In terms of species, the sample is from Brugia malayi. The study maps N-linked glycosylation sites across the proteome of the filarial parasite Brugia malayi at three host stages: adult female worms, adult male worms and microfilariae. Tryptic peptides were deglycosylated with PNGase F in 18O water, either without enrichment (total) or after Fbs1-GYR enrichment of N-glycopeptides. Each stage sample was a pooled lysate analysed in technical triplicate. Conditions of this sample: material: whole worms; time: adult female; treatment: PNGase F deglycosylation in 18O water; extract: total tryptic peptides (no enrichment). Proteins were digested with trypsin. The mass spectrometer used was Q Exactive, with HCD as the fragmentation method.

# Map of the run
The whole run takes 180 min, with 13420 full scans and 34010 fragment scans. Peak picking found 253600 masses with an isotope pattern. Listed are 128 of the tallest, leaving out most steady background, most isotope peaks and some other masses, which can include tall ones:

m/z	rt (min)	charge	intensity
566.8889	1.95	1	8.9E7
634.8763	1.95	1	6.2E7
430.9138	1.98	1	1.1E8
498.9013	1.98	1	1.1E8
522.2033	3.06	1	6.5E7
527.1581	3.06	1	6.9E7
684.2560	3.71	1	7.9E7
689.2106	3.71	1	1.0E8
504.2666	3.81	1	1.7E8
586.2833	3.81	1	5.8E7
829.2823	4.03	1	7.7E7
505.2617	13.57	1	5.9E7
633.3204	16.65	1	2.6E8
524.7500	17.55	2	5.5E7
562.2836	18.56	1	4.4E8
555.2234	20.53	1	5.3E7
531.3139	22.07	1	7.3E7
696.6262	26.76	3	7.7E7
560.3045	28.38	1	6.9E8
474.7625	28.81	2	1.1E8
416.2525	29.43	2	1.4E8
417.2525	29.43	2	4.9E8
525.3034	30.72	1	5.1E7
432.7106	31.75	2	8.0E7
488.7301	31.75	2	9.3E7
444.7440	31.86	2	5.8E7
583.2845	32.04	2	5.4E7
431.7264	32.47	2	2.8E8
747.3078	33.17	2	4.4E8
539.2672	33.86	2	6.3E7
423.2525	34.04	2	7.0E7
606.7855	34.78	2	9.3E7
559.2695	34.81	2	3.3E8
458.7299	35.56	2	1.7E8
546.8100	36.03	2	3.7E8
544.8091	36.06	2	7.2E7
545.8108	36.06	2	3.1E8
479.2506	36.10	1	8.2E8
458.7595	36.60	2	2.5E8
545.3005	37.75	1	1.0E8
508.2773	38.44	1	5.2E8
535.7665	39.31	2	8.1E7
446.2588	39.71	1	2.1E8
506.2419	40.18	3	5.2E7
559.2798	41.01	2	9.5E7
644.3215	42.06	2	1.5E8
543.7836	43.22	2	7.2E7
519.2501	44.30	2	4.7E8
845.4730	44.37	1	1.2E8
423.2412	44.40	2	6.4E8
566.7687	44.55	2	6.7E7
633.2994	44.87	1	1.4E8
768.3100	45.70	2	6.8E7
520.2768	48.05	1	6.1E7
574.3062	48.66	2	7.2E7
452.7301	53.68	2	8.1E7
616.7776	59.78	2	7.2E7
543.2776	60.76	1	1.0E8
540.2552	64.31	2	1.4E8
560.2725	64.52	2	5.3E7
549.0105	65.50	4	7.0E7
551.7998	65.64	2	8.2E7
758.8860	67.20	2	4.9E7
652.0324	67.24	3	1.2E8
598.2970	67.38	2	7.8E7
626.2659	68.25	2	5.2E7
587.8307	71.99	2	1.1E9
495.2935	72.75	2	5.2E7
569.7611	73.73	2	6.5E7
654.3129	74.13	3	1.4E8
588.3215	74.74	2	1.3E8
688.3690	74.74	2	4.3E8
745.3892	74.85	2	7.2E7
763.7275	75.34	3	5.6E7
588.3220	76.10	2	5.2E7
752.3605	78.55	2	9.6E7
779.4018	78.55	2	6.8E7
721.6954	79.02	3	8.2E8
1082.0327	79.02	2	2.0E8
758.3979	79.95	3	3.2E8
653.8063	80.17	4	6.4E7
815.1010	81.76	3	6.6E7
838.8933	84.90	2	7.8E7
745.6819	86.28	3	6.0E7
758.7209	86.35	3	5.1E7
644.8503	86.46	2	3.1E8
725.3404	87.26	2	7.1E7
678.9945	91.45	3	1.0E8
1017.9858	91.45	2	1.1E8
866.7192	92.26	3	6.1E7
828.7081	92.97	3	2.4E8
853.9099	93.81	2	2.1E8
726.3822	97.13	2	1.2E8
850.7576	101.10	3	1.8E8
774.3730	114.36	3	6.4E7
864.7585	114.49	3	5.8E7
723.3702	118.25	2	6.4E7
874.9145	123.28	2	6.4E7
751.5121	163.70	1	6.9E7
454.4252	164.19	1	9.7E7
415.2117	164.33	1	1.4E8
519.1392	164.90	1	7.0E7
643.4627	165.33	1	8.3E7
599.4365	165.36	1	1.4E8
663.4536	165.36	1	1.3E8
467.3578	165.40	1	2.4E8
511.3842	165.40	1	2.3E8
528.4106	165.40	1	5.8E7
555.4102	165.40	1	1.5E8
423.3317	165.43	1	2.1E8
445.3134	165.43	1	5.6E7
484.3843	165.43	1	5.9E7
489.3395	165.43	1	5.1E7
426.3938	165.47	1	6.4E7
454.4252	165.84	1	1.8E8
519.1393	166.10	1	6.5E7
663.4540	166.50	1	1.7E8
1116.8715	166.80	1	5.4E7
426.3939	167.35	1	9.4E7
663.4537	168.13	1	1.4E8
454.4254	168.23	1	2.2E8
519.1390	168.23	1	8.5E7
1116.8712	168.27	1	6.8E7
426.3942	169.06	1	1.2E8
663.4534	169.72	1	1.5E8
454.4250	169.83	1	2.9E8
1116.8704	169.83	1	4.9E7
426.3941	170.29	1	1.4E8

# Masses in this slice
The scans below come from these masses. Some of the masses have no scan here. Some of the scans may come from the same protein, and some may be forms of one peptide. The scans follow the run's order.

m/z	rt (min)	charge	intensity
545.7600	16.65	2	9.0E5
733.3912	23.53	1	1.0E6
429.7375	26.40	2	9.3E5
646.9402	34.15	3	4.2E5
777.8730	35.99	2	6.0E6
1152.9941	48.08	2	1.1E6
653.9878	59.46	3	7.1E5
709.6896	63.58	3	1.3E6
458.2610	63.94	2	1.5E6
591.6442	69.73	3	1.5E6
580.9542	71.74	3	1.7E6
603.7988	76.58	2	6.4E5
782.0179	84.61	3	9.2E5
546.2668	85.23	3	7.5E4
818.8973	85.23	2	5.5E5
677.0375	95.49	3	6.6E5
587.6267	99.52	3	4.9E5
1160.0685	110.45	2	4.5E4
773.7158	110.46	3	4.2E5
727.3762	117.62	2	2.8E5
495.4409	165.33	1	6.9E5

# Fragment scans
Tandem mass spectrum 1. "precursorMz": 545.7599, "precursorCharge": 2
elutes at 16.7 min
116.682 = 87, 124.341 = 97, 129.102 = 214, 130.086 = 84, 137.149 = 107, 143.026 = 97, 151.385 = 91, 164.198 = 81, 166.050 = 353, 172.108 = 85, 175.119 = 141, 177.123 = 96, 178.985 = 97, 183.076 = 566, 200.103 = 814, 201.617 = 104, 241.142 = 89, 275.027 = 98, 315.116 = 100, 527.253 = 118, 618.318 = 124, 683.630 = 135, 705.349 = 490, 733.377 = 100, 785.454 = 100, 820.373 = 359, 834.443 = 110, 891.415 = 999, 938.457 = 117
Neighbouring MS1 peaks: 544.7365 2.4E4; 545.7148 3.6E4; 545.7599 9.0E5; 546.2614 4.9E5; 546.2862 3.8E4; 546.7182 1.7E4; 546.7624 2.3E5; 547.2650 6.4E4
Annotation:
175.119 → y1
618.318 → y5
705.349 → y6
820.373 → y7
891.415 → y8
200.103 → b2
183.076 → b2-NH3
172.108 → a2
Rank 1: AQADSTEVNR
Estimated confidence: 99%

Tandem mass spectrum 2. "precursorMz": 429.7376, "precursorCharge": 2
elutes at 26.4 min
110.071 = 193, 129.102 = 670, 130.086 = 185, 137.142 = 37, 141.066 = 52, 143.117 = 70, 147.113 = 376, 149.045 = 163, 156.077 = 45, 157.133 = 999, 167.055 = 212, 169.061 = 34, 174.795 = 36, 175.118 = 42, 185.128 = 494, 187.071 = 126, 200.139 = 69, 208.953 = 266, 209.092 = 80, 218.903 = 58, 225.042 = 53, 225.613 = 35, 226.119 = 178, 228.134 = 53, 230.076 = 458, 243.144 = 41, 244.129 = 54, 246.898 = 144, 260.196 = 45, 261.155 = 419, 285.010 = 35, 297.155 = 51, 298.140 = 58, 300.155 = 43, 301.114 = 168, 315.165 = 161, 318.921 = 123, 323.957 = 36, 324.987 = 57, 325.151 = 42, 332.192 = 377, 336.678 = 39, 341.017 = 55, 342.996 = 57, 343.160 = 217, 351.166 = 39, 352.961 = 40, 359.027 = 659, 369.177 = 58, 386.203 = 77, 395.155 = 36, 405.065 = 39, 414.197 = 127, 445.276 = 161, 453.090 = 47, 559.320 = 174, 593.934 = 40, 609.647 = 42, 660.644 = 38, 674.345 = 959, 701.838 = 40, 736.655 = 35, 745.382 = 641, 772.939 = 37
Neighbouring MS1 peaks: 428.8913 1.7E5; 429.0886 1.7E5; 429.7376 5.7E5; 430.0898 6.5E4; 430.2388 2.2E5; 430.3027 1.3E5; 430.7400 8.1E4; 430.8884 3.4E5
Annotation:
147.113 → y1
261.155 → y2
332.192 → y3
445.276 → y4
559.320 → y5
674.345 → y6
745.382 → y7
185.128 → b2
300.155 → b3
414.197 → b4
129.102 → y1-H2O
130.086 → y1-NH3
243.144 → y2-H2O
244.129 → y2-NH3
315.165 → y3-NH3
157.133 → a2
386.203 → a4
187.071 → internal AD
200.139 → internal NI-CO
228.134 → internal NI
230.076 → internal DN
301.114 → internal ADN
343.160 → internal DNI
Rank 1: LADNIANK
Estimated confidence: 99%

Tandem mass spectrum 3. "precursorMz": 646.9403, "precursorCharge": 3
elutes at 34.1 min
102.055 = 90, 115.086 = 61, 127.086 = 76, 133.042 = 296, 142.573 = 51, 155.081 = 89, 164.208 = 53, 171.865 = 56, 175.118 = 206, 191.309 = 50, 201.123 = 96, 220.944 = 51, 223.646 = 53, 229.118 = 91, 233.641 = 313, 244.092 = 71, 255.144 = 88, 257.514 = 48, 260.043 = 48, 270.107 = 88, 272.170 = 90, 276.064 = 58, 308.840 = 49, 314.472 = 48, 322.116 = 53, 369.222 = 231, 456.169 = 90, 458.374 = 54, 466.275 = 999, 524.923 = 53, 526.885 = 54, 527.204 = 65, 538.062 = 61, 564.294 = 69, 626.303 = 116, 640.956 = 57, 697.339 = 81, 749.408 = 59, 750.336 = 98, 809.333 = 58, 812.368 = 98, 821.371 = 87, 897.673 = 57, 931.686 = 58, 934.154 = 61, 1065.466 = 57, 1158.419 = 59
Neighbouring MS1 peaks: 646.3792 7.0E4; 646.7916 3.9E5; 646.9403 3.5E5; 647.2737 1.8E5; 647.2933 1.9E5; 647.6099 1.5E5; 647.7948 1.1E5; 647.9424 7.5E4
Annotation:
175.118 → y1
272.170 → y2
369.222 → y3
466.275 → y4
233.641 → y4^2+
626.303 → y5
697.339 → y6
812.368 → y7
155.081 → b2
270.107 → b3
456.169 → b5
527.204 → b6
809.333 → b9
255.144 → y2-NH3
127.086 → a2
276.064 → internal C[Carbamidomethyl]D
102.055 → imm E
133.042 → imm C(cam)
Rank 1: GPDGEAGPQGTC[Carbamidomethyl]DAC[Carbamidomethyl]PPPR
Estimated confidence: 99%

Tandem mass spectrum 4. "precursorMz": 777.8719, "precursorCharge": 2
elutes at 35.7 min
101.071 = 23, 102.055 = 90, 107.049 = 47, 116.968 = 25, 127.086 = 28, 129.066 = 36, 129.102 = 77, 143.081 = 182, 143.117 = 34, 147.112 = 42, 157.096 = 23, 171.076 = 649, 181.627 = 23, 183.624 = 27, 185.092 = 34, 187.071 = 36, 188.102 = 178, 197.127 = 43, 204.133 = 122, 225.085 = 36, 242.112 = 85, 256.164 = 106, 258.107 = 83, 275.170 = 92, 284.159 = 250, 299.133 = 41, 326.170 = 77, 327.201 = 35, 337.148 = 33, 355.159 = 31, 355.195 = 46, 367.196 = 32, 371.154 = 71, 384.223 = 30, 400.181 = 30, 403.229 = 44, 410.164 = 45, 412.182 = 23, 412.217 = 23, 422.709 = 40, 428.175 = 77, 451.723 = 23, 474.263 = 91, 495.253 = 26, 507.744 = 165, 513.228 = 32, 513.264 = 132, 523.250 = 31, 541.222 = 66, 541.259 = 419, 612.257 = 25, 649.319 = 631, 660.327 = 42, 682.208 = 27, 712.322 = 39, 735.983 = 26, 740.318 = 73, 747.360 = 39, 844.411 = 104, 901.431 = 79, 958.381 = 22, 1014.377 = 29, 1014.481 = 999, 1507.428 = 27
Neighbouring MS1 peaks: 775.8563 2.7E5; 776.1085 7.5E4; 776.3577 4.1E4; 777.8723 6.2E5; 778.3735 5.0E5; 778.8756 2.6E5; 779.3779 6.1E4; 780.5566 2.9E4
Annotation:
147.112 → y1
204.133 → y2
275.170 → y3
403.229 → y5
474.263 → y6
660.327 → y8
747.360 → y9
844.411 → y10
422.709 → y10^2+
901.431 → y11
1014.481 → y12
507.744 → y12^2+
649.319 → y15^2+
129.066 → b2
258.107 → b3
371.154 → b4
428.175 → b5
541.259 → b6
129.102 → y1-H2O
410.164 → b5-H2O
523.250 → b6-H2O
101.071 → a2
400.181 → a5
513.264 → a6
143.081 → internal AA
157.096 → internal PS-CO
171.076 → internal P[Oxidation]G
185.092 → internal PS
187.071 → internal GE
242.112 → internal GPS
284.159 → internal P[Oxidation]GL
299.133 → internal GPSG
355.159 → internal P[Oxidation]GPS
412.182 → internal P[Oxidation]GPSG
541.222 → internal P[Oxidation]GPSGE
102.055 → imm E
Rank 1: AGEP[Oxidation]GLP[Oxidation]GPSGEAGAAGK
Estimated confidence: 70%
Close rivals: other, probability 30%

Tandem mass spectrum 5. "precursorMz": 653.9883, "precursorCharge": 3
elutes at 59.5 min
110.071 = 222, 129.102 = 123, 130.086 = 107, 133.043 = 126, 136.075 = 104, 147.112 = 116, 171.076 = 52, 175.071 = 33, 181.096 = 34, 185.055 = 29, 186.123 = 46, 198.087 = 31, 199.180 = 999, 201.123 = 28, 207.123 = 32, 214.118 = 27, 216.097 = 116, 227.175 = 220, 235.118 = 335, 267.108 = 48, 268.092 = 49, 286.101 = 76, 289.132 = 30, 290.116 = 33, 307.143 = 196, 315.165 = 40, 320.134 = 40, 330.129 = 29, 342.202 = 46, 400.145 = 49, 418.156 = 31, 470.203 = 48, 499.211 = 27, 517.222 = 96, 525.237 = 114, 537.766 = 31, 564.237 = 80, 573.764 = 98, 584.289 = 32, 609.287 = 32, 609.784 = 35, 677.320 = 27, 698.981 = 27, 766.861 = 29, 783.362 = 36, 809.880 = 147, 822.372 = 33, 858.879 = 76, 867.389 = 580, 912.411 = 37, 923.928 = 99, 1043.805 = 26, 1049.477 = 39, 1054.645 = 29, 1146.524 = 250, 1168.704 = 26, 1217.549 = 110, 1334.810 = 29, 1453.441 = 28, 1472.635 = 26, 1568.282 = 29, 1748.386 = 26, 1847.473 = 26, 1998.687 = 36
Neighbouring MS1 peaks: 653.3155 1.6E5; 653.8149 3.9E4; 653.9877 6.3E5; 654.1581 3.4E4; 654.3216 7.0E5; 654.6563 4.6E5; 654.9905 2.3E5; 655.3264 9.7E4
Annotation:
147.112 → y1
307.143 → y2
470.203 → y3
783.362 → y6
912.411 → y7
1049.477 → y8
525.237 → y8^2+
1146.524 → y9
573.764 → y9^2+
1217.549 → y10
609.287 → y10^2+
809.880 → y14^2+
867.389 → y15^2+
923.928 → y16^2+
227.175 → b2
342.202 → b3
129.102 → y1-H2O
130.086 → y1-NH3
289.132 → y2-H2O
290.116 → y2-NH3
858.879 → y15-NH3^2+
199.180 → a2
186.123 → internal NV-CO
198.087 → internal TN-H2O
207.123 → internal PH-CO
214.118 → internal NV
216.097 → internal TN
235.118 → internal PH
267.108 → internal HE
315.165 → internal TNV
330.129 → internal EAE
418.156 → internal DSTN
564.237 → internal PHEAE
677.320 → internal PHEAEL
110.071 → imm H
133.043 → imm C(cam)
136.075 → imm Y
609.784 → y10^2+ isotope
Rank 1: LLDSTNVAPHEAELYC[Carbamidomethyl]K
Estimated confidence: 99%

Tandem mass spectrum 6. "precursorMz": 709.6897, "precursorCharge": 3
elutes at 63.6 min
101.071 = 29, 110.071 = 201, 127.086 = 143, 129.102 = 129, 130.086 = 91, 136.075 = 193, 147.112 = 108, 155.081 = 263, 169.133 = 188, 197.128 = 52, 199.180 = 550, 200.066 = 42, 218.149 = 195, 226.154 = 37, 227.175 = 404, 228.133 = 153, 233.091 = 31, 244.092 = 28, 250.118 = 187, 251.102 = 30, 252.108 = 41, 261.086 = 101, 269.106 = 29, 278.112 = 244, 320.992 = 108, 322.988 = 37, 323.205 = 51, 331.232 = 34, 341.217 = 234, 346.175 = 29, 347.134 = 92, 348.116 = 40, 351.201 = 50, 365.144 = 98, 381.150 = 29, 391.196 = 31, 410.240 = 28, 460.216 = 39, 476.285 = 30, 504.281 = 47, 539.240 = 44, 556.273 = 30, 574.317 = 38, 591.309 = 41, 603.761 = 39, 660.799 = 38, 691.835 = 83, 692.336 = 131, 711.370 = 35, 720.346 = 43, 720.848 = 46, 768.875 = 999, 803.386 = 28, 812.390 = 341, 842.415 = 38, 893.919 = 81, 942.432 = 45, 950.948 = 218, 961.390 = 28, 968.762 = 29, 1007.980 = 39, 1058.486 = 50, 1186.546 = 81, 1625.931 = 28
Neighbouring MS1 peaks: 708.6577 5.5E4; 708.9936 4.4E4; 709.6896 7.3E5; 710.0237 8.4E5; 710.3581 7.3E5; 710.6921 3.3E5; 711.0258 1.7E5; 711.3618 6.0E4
Annotation:
147.112 → y1
218.149 → y2
331.232 → y3
574.317 → y5
711.370 → y6
842.415 → y7
1058.486 → y9
1186.546 → y10
691.835 → y12^2+
720.346 → y13^2+
768.875 → y14^2+
812.390 → y15^2+
893.919 → y16^2+
950.948 → y17^2+
227.175 → b2
341.217 → b3
504.281 → b4
591.309 → b5
129.102 → y1-H2O
130.086 → y1-NH3
803.386 → y15-H2O^2+
942.432 → y17-NH3^2+
323.205 → b3-H2O
199.180 → a2
476.285 → a4
127.086 → internal PG-CO
155.081 → internal PG
169.133 → internal PV-CO
197.128 → internal PV
228.133 → internal LN
233.091 → internal YS-H2O
244.092 → internal NE
250.118 → internal NY-CO
251.102 → internal YS
252.108 → internal HN
269.106 → internal MH
278.112 → internal NY
347.134 → internal NYS-H2O
351.201 → internal PGPV
365.144 → internal NYS
381.150 → internal HNE
391.196 → internal LNY
101.071 → imm Q
110.071 → imm H
136.075 → imm Y
692.336 → y12^2+ isotope
720.848 → y13^2+ isotope
Rank 1: ILNYSPGPVQTDMHNEIAK
Estimated confidence: 99%

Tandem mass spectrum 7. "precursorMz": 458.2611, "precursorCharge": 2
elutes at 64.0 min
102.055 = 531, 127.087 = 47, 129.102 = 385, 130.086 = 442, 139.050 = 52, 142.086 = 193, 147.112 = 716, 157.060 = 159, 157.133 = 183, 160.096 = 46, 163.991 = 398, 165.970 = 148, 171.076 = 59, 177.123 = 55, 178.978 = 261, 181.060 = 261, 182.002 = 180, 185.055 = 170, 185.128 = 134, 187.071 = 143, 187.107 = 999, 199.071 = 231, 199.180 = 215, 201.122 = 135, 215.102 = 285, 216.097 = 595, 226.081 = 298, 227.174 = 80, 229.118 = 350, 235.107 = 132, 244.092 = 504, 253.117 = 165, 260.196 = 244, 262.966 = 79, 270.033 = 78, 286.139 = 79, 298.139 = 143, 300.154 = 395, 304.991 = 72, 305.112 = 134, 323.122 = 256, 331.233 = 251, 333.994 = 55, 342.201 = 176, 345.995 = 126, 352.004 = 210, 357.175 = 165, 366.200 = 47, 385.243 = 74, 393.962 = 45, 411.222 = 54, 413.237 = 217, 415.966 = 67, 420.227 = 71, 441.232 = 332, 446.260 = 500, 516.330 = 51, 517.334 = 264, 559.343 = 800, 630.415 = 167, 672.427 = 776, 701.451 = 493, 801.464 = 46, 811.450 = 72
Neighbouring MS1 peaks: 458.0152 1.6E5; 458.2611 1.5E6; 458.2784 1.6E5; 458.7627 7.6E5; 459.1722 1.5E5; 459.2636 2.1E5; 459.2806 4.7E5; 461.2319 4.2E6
Annotation:
147.112 → y1
260.196 → y2
331.233 → y3
446.260 → y4
559.343 → y5
672.427 → y6
801.464 → y7
244.092 → b2
357.175 → b3
129.102 → y1-H2O
130.086 → y1-NH3
226.081 → b2-H2O
216.097 → a2
300.154 → internal IDA
342.201 → internal LID
413.237 → internal LIDA
102.055 → imm E
Rank 1: NELIDALK
Estimated confidence: 99%

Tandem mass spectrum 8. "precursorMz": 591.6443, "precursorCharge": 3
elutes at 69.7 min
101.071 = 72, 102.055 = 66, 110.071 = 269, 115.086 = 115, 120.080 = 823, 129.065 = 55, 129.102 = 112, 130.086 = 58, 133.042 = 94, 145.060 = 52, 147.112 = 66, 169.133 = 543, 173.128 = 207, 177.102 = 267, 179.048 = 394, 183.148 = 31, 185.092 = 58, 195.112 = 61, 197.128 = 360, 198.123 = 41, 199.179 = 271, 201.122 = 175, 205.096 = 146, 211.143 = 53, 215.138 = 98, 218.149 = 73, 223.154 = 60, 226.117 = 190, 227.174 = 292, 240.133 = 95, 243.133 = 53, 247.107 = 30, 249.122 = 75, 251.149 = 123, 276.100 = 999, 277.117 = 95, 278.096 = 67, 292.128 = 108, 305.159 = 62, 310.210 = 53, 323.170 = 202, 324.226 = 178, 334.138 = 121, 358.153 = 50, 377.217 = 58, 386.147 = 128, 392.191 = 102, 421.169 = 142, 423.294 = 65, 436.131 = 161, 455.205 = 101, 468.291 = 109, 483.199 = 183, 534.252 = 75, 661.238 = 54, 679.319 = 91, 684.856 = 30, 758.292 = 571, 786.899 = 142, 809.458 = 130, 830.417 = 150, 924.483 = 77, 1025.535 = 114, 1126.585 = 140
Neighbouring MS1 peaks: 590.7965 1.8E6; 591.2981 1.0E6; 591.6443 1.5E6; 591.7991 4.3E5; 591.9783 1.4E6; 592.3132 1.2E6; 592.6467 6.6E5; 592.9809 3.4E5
Annotation:
147.112 → y1
218.149 → y2
468.291 → y4
809.458 → y8
924.483 → y9
1025.535 → y10
1126.585 → y11
684.856 → y13^2+
786.899 → y15^2+
830.417 → y16^2+
201.122 → b2
534.252 → b5
129.102 → y1-H2O
130.086 → y1-NH3
240.133 → b3-H2O
173.128 → a2
292.128 → internal SGF
334.138 → internal GFE
421.169 → internal SGFE
102.055 → imm E
110.071 → imm H
120.080 → imm F
Rank 1: ISGFEITTDGANVHLAK
Estimated confidence: 99%

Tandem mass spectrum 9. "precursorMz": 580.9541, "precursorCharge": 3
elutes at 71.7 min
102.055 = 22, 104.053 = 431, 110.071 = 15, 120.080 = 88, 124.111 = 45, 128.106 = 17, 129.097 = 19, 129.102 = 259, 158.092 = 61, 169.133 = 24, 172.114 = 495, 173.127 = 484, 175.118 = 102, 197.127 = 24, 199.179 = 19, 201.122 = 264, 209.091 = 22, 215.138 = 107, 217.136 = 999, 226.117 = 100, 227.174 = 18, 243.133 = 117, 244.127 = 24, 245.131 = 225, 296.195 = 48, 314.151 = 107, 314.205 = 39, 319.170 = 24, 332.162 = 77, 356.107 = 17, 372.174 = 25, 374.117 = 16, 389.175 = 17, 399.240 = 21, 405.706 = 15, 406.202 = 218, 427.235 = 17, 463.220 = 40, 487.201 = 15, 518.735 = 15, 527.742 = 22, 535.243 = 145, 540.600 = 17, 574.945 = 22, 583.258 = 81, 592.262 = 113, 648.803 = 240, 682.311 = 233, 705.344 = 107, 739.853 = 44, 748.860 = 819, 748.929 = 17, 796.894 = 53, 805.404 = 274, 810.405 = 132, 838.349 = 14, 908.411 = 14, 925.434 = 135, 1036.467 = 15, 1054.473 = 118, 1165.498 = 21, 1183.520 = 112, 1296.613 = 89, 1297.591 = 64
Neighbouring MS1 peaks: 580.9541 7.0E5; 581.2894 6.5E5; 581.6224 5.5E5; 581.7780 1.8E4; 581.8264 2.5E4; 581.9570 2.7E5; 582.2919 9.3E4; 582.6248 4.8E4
Annotation:
175.118 → y1
319.170 → y3
406.202 → y4
535.243 → y5
682.311 → y6
810.405 → y7
405.706 → y7^2+
925.434 → y8
463.220 → y8^2+
1054.473 → y9
527.742 → y9^2+
1183.520 → y10
592.262 → y10^2+
648.803 → y11^2+
705.344 → y12^2+
748.860 → y13^2+
805.404 → y14^2+
245.131 → b2
332.162 → b3
158.092 → y1-NH3
389.175 → y4-NH3
908.411 → y8-NH3
1036.467 → y9-H2O
518.735 → y9-H2O^2+
1165.498 → y10-H2O
583.258 → y10-H2O^2+
739.853 → y13-H2O^2+
796.894 → y14-NH3^2+
314.151 → b3-H2O
427.235 → b4-H2O
217.136 → a2
574.945 → p-H2O^3+
173.127 → internal LS-CO
199.179 → internal IL-CO
201.122 → internal LS
215.138 → internal LE-CO
227.174 → internal IL
243.133 → internal LE
244.127 → internal DK
296.195 → internal LSI-H2O
314.205 → internal LSI
356.107 → internal EED-H2O
372.174 → internal LEE
374.117 → internal EED
487.201 → internal LEED
102.055 → imm E
104.053 → imm M
120.080 → imm F
Rank 1: MLSILEEDKFESGSR
Estimated confidence: 99%

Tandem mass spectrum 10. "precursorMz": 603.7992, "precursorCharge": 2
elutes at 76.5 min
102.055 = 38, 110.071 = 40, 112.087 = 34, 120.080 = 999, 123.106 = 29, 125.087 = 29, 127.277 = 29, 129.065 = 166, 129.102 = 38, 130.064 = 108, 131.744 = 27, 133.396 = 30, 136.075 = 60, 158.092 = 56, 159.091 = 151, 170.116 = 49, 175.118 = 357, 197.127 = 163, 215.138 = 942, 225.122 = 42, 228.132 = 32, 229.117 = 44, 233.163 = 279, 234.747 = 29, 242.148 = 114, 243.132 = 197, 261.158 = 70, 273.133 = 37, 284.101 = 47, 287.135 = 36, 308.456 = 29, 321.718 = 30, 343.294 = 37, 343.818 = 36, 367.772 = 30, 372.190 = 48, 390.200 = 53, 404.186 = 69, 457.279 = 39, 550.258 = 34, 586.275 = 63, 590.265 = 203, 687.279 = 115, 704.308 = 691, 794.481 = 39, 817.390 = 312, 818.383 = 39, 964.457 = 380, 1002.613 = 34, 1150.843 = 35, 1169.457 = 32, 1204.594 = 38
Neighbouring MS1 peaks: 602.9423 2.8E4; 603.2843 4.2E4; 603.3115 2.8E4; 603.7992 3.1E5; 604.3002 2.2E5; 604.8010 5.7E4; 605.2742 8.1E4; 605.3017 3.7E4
Annotation:
175.118 → y1
404.186 → y3
590.265 → y4
704.308 → y5
817.390 → y6
964.457 → y7
243.132 → b2
390.200 → b3
158.092 → y1-NH3
687.279 → y5-NH3
225.122 → b2-H2O
372.190 → b3-H2O
102.055 → a1
215.138 → a2
228.132 → internal IN
233.163 → internal IF-CO
261.158 → internal IF
112.087 → imm R-NH3
120.080 → imm F
159.091 → imm W
Rank 1: EIFINWNDR
Estimated confidence: 99%

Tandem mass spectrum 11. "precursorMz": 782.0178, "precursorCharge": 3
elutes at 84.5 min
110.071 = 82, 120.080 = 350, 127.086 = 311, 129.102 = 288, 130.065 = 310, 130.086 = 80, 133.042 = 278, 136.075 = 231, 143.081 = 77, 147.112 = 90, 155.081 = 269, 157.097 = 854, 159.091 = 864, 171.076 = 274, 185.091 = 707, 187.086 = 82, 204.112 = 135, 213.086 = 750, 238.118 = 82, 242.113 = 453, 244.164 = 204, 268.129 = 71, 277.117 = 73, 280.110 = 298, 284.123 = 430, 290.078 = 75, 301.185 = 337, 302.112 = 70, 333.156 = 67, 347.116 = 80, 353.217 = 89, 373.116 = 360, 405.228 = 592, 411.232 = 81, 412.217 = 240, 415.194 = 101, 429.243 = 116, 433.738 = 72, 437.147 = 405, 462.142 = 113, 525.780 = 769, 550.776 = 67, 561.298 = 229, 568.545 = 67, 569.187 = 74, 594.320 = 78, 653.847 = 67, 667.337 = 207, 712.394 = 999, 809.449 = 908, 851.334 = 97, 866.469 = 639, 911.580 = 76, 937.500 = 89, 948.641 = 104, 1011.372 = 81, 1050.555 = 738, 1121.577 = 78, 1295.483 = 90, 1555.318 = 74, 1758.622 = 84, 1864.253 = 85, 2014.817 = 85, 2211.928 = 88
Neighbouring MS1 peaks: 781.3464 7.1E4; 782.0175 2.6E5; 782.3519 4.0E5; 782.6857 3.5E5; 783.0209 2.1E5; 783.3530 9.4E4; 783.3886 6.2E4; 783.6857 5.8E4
Annotation:
147.112 → y1
244.164 → y2
301.185 → y3
429.243 → y4
712.394 → y7
809.449 → y8
405.228 → y8^2+
866.469 → y9
433.738 → y9^2+
937.500 → y10
1050.555 → y11
525.780 → y11^2+
561.298 → y12^2+
667.337 → y14^2+
415.194 → b3
851.334 → b6
1011.372 → b7
129.102 → y1-H2O
130.086 → y1-NH3
411.232 → y4-H2O
412.217 → y4-NH3
127.086 → internal GP-CO
143.081 → internal P[Oxidation]G-CO
155.081 → internal GP
157.097 → internal AP[Oxidation]-CO
171.076 → internal P[Oxidation]G
185.091 → internal AP[Oxidation]
213.086 → internal PD
242.113 → internal P[Oxidation]AG
268.129 → internal GPP[Oxidation]
277.117 → internal FE
284.123 → internal PDA
290.078 → internal EC[Carbamidomethyl]
302.112 → internal DW
347.116 → internal WC[Carbamidomethyl]
373.116 → internal C[Carbamidomethyl]PD
437.147 → internal C[Carbamidomethyl]FE
462.142 → internal DWC[Carbamidomethyl]
120.080 → imm F
133.042 → imm C(cam)
159.091 → imm W
Rank 1: IDWC[Carbamidomethyl]FEC[Carbamidomethyl]PDAP[Oxidation]AGPP[Oxidation]GIQGPK
Estimated confidence: 75%
Close rivals: other, probability 25%

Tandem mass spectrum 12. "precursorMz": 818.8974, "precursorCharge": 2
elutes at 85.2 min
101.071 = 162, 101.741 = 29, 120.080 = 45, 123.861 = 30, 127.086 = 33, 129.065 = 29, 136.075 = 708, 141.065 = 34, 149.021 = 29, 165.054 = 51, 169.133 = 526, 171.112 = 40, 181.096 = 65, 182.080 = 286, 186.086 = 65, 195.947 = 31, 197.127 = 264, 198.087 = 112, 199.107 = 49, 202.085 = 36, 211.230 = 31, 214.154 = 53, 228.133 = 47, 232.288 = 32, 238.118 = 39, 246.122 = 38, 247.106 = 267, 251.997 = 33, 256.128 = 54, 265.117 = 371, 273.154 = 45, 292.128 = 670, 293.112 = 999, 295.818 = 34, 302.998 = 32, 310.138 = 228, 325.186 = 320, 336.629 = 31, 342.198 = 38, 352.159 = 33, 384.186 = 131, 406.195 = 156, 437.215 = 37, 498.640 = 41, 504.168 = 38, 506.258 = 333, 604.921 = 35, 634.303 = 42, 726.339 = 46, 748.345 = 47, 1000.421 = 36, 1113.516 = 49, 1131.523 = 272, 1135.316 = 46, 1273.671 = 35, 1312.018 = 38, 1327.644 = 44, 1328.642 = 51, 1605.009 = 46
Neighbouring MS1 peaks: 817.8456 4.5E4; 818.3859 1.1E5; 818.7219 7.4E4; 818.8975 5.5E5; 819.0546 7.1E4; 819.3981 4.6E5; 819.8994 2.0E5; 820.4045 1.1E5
Annotation:
182.080 → y1
310.138 → y2
506.258 → y4
293.112 → b2
406.195 → b3
634.303 → b5
748.345 → b7
1131.523 → b11
1327.644 → b13
292.128 → y2-H2O
1113.516 → b11-H2O
265.117 → a2
169.133 → internal PV-CO
171.112 → internal PT-CO
181.096 → internal PT-H2O
186.086 → internal GQ
197.127 → internal PV
199.107 → internal PT
228.133 → internal VQ
238.118 → internal GPT-H2O
256.128 → internal GPT
325.186 → internal QPV
342.198 → internal ILD
384.186 → internal PTGQ
101.071 → imm Q
136.075 → imm Y
1328.642 → b13 isotope
Rank 1: YEILDGGPTGQPVQY
Estimated confidence: 99%

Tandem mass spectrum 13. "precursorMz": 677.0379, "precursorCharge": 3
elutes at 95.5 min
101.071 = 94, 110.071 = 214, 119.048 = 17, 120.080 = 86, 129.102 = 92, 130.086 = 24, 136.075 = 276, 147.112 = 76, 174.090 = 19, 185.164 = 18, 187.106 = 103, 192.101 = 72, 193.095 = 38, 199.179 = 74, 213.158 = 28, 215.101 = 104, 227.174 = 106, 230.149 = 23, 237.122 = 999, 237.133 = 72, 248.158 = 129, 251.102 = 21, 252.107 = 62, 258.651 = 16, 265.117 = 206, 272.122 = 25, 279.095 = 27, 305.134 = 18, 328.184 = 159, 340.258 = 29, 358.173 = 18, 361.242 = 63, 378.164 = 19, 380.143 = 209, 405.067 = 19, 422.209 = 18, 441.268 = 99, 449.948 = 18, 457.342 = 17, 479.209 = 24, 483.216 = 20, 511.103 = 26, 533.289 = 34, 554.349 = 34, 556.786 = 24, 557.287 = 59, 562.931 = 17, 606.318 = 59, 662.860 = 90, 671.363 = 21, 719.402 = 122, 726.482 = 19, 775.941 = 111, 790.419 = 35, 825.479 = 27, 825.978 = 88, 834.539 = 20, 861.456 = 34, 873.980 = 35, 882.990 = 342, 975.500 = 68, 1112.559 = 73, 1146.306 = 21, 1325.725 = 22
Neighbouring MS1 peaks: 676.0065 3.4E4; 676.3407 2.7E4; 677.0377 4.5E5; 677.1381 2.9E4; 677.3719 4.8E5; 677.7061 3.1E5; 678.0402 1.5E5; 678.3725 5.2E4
Annotation:
147.112 → y1
248.158 → y2
361.242 → y3
533.289 → y5
790.419 → y8
861.456 → y9
975.500 → y10
1112.559 → y11
556.786 → y11^2+
606.318 → y12^2+
662.860 → y13^2+
719.402 → y14^2+
775.941 → y15^2+
825.479 → y16^2+
882.990 → y17^2+
265.117 → b2
380.143 → b3
479.209 → b4
129.102 → y1-H2O
130.086 → y1-NH3
230.149 → y2-H2O
873.980 → y17-H2O^2+
237.122 → a2
671.363 → p-NH3^3+
185.164 → internal VL-CO
187.106 → internal DV-CO
199.179 → internal LL-CO
213.158 → internal VL
215.101 → internal DV
227.174 → internal LL
237.133 → internal VH
251.102 → internal YD-CO
252.107 → internal HN
272.122 → internal VGD
279.095 → internal YD
328.184 → internal DVL
340.258 → internal LLL
378.164 → internal YDV
422.209 → internal VHNA
441.268 → internal DVLL
110.071 → imm H
136.075 → imm Y
Rank 1: TYDVLLLVHNAGTVGDITK
Estimated confidence: 99%

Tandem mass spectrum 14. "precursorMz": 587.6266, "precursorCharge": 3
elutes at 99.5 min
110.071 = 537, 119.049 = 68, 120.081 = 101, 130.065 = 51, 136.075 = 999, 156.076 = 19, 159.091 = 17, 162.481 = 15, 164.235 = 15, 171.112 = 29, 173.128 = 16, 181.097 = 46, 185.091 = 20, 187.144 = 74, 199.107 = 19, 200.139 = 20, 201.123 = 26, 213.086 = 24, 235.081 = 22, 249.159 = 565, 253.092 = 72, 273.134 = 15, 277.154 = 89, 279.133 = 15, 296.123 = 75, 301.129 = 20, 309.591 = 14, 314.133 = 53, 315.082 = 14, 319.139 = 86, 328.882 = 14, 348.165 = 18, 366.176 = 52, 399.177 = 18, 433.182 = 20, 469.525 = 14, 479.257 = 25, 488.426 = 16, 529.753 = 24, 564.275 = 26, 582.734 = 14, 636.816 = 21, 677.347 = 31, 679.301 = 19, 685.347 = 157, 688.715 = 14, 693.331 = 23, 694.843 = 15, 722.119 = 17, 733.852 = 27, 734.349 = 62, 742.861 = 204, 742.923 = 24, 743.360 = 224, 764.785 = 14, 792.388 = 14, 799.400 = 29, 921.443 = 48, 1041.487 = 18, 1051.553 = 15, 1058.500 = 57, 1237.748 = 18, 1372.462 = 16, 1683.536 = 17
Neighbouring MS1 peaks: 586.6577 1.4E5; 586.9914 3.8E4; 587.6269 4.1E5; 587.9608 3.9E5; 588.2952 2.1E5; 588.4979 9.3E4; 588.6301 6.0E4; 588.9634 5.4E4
Annotation:
319.139 → y2
433.182 → y3
693.331 → y5
921.443 → y7
1058.500 → y8
529.753 → y8^2+
636.816 → y10^2+
685.347 → y11^2+
742.861 → y12^2+
799.400 → y13^2+
277.154 → b2
301.129 → y2-H2O
733.852 → y12-H2O^2+
734.349 → y12-NH3^2+
249.159 → a2
171.112 → internal PT-CO
181.097 → internal PT-H2O
185.091 → internal DP-CO
199.107 → internal PT
213.086 → internal DP
253.092 → internal HD
296.123 → internal DPT-H2O
314.133 → internal DPT
366.176 → internal LHD
399.177 → internal FNH
479.257 → internal LHDL
564.275 → internal PTLHD
110.071 → imm H
120.081 → imm F
136.075 → imm Y
743.360 → y12^2+ isotope
Rank 1: YIDPTLHDLLFNHY
Estimated confidence: 99%

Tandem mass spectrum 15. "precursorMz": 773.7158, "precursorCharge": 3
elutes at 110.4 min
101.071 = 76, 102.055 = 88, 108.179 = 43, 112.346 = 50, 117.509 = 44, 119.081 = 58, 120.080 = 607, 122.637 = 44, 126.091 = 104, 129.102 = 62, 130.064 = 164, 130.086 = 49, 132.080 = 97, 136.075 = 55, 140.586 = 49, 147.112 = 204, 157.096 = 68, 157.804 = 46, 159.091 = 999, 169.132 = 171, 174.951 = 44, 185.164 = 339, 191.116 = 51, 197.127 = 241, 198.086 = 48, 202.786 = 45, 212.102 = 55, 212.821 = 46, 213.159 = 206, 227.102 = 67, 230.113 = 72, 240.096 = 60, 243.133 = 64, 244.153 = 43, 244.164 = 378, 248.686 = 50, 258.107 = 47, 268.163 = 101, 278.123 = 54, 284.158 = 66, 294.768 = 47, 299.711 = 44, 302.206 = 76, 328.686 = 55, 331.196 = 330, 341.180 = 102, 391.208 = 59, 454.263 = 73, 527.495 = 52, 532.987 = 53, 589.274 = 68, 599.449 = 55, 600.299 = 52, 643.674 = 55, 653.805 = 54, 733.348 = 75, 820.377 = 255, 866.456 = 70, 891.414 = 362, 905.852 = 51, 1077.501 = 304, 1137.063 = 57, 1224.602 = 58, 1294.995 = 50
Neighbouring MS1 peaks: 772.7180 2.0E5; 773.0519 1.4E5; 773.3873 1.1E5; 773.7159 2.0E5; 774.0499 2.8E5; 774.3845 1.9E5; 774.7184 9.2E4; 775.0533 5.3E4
Annotation:
147.112 → y1
244.164 → y2
331.196 → y3
733.348 → y6
820.377 → y7
891.414 → y8
1077.501 → y9
653.805 → y11^2+
213.159 → b2
866.456 → b9
129.102 → y1-H2O
130.086 → y1-NH3
157.096 → y3-H2O^2+
185.164 → a2
169.132 → internal PV-CO
197.127 → internal PV
212.102 → internal TQ-H2O
227.102 → internal EP
230.113 → internal TQ
240.096 → internal EGA-H2O
243.133 → internal LE
258.107 → internal EGA
268.163 → internal PVA
101.071 → imm Q
102.055 → imm E
120.080 → imm F
159.091 → imm W
Rank 1: VLEGAEPVAFTQWASSWESPK
Estimated confidence: 99%

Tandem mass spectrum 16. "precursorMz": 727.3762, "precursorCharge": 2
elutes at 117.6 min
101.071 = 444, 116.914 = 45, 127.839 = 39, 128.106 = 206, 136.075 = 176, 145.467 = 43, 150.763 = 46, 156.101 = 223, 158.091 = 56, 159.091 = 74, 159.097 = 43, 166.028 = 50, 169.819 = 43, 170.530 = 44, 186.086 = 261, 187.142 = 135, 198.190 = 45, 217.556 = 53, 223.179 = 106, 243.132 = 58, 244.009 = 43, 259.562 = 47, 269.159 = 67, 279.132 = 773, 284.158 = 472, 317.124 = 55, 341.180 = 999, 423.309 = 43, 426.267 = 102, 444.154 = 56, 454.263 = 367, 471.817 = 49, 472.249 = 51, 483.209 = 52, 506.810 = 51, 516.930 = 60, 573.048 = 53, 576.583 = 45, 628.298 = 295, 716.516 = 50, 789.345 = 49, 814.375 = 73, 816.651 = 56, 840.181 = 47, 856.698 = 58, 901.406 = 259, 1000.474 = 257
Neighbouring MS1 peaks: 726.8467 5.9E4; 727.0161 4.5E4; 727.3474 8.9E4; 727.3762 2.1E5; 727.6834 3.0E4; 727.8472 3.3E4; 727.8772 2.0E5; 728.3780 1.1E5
Annotation: none made
Rank 1: no confident match

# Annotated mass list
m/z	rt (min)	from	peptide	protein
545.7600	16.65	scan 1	AQADSTEVNR	Bm9712 (A0A0J9XSY9)
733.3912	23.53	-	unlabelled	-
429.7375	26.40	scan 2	LADNIANK	Bma-gsnl-1
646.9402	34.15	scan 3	GPDGEAGPQGTC[Carbamidomethyl]DAC[Carbamidomethyl]PPPR	Bm5663 (A0A0J9YA43)
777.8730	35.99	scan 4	AGEP[Oxidation]GLP[Oxidation]GPSGEAGAAGK (uncertain)	Bm5663 (A0A0J9YA43), if the peptide is right
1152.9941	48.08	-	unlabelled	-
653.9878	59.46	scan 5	LLDSTNVAPHEAELYC[Carbamidomethyl]K	Bma-mlp-1
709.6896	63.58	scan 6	ILNYSPGPVQTDMHNEIAK	Bm9712 (A0A0J9XSY9)
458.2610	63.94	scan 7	NELIDALK	Bma-cri-3
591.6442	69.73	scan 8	ISGFEITTDGANVHLAK	Bma-cri-3
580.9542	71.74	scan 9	MLSILEEDKFESGSR	Bm9712 (A0A0J9XSY9)
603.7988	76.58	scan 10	EIFINWNDR	Bma-gsnl-1
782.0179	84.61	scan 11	IDWC[Carbamidomethyl]FEC[Carbamidomethyl]PDAP[Oxidation]AGPP[Oxidation]GIQGPK (uncertain)	Bm5663 (A0A0J9YA43), if the peptide is right
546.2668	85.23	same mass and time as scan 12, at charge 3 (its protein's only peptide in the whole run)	YEILDGGPTGQPVQY	Bm3465 (A0A0H5S4L9) (rests on one peptide)
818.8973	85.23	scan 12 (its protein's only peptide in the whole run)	YEILDGGPTGQPVQY	Bm3465 (A0A0H5S4L9) (rests on one peptide)
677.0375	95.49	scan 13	TYDVLLLVHNAGTVGDITK	Bm9712 (A0A0J9XSY9)
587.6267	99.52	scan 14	YIDPTLHDLLFNHY	Bma-cri-3
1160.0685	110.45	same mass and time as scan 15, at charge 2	VLEGAEPVAFTQWASSWESPK	Bma-gsnl-1
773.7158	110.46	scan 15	VLEGAEPVAFTQWASSWESPK	Bma-gsnl-1
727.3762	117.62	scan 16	unlabelled	-
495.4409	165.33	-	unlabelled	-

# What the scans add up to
- Scans 1, 6, 9 and 13: 4 peptides of Bm9712 (Bm9712, A0A0J9XSY9). These scans cover residues 94-112, 196-214, 227-236 and 248-262 of its 268 residues.
- Scans 2, 10 and 15: 3 peptides of Gelsolin-like domain-containing protein (Bma-gsnl-1, A0A4E9EWZ6). These scans cover residues 322-342, 403-410 and 439-447 of its 461 residues.
- Scans 7, 8 and 14: 3 peptides of Mitochondrial glycoprotein (Bma-cri-3, A0A4E9F3S9). These scans cover residues 47-54, 76-92 and 190-203 of its 242 residues.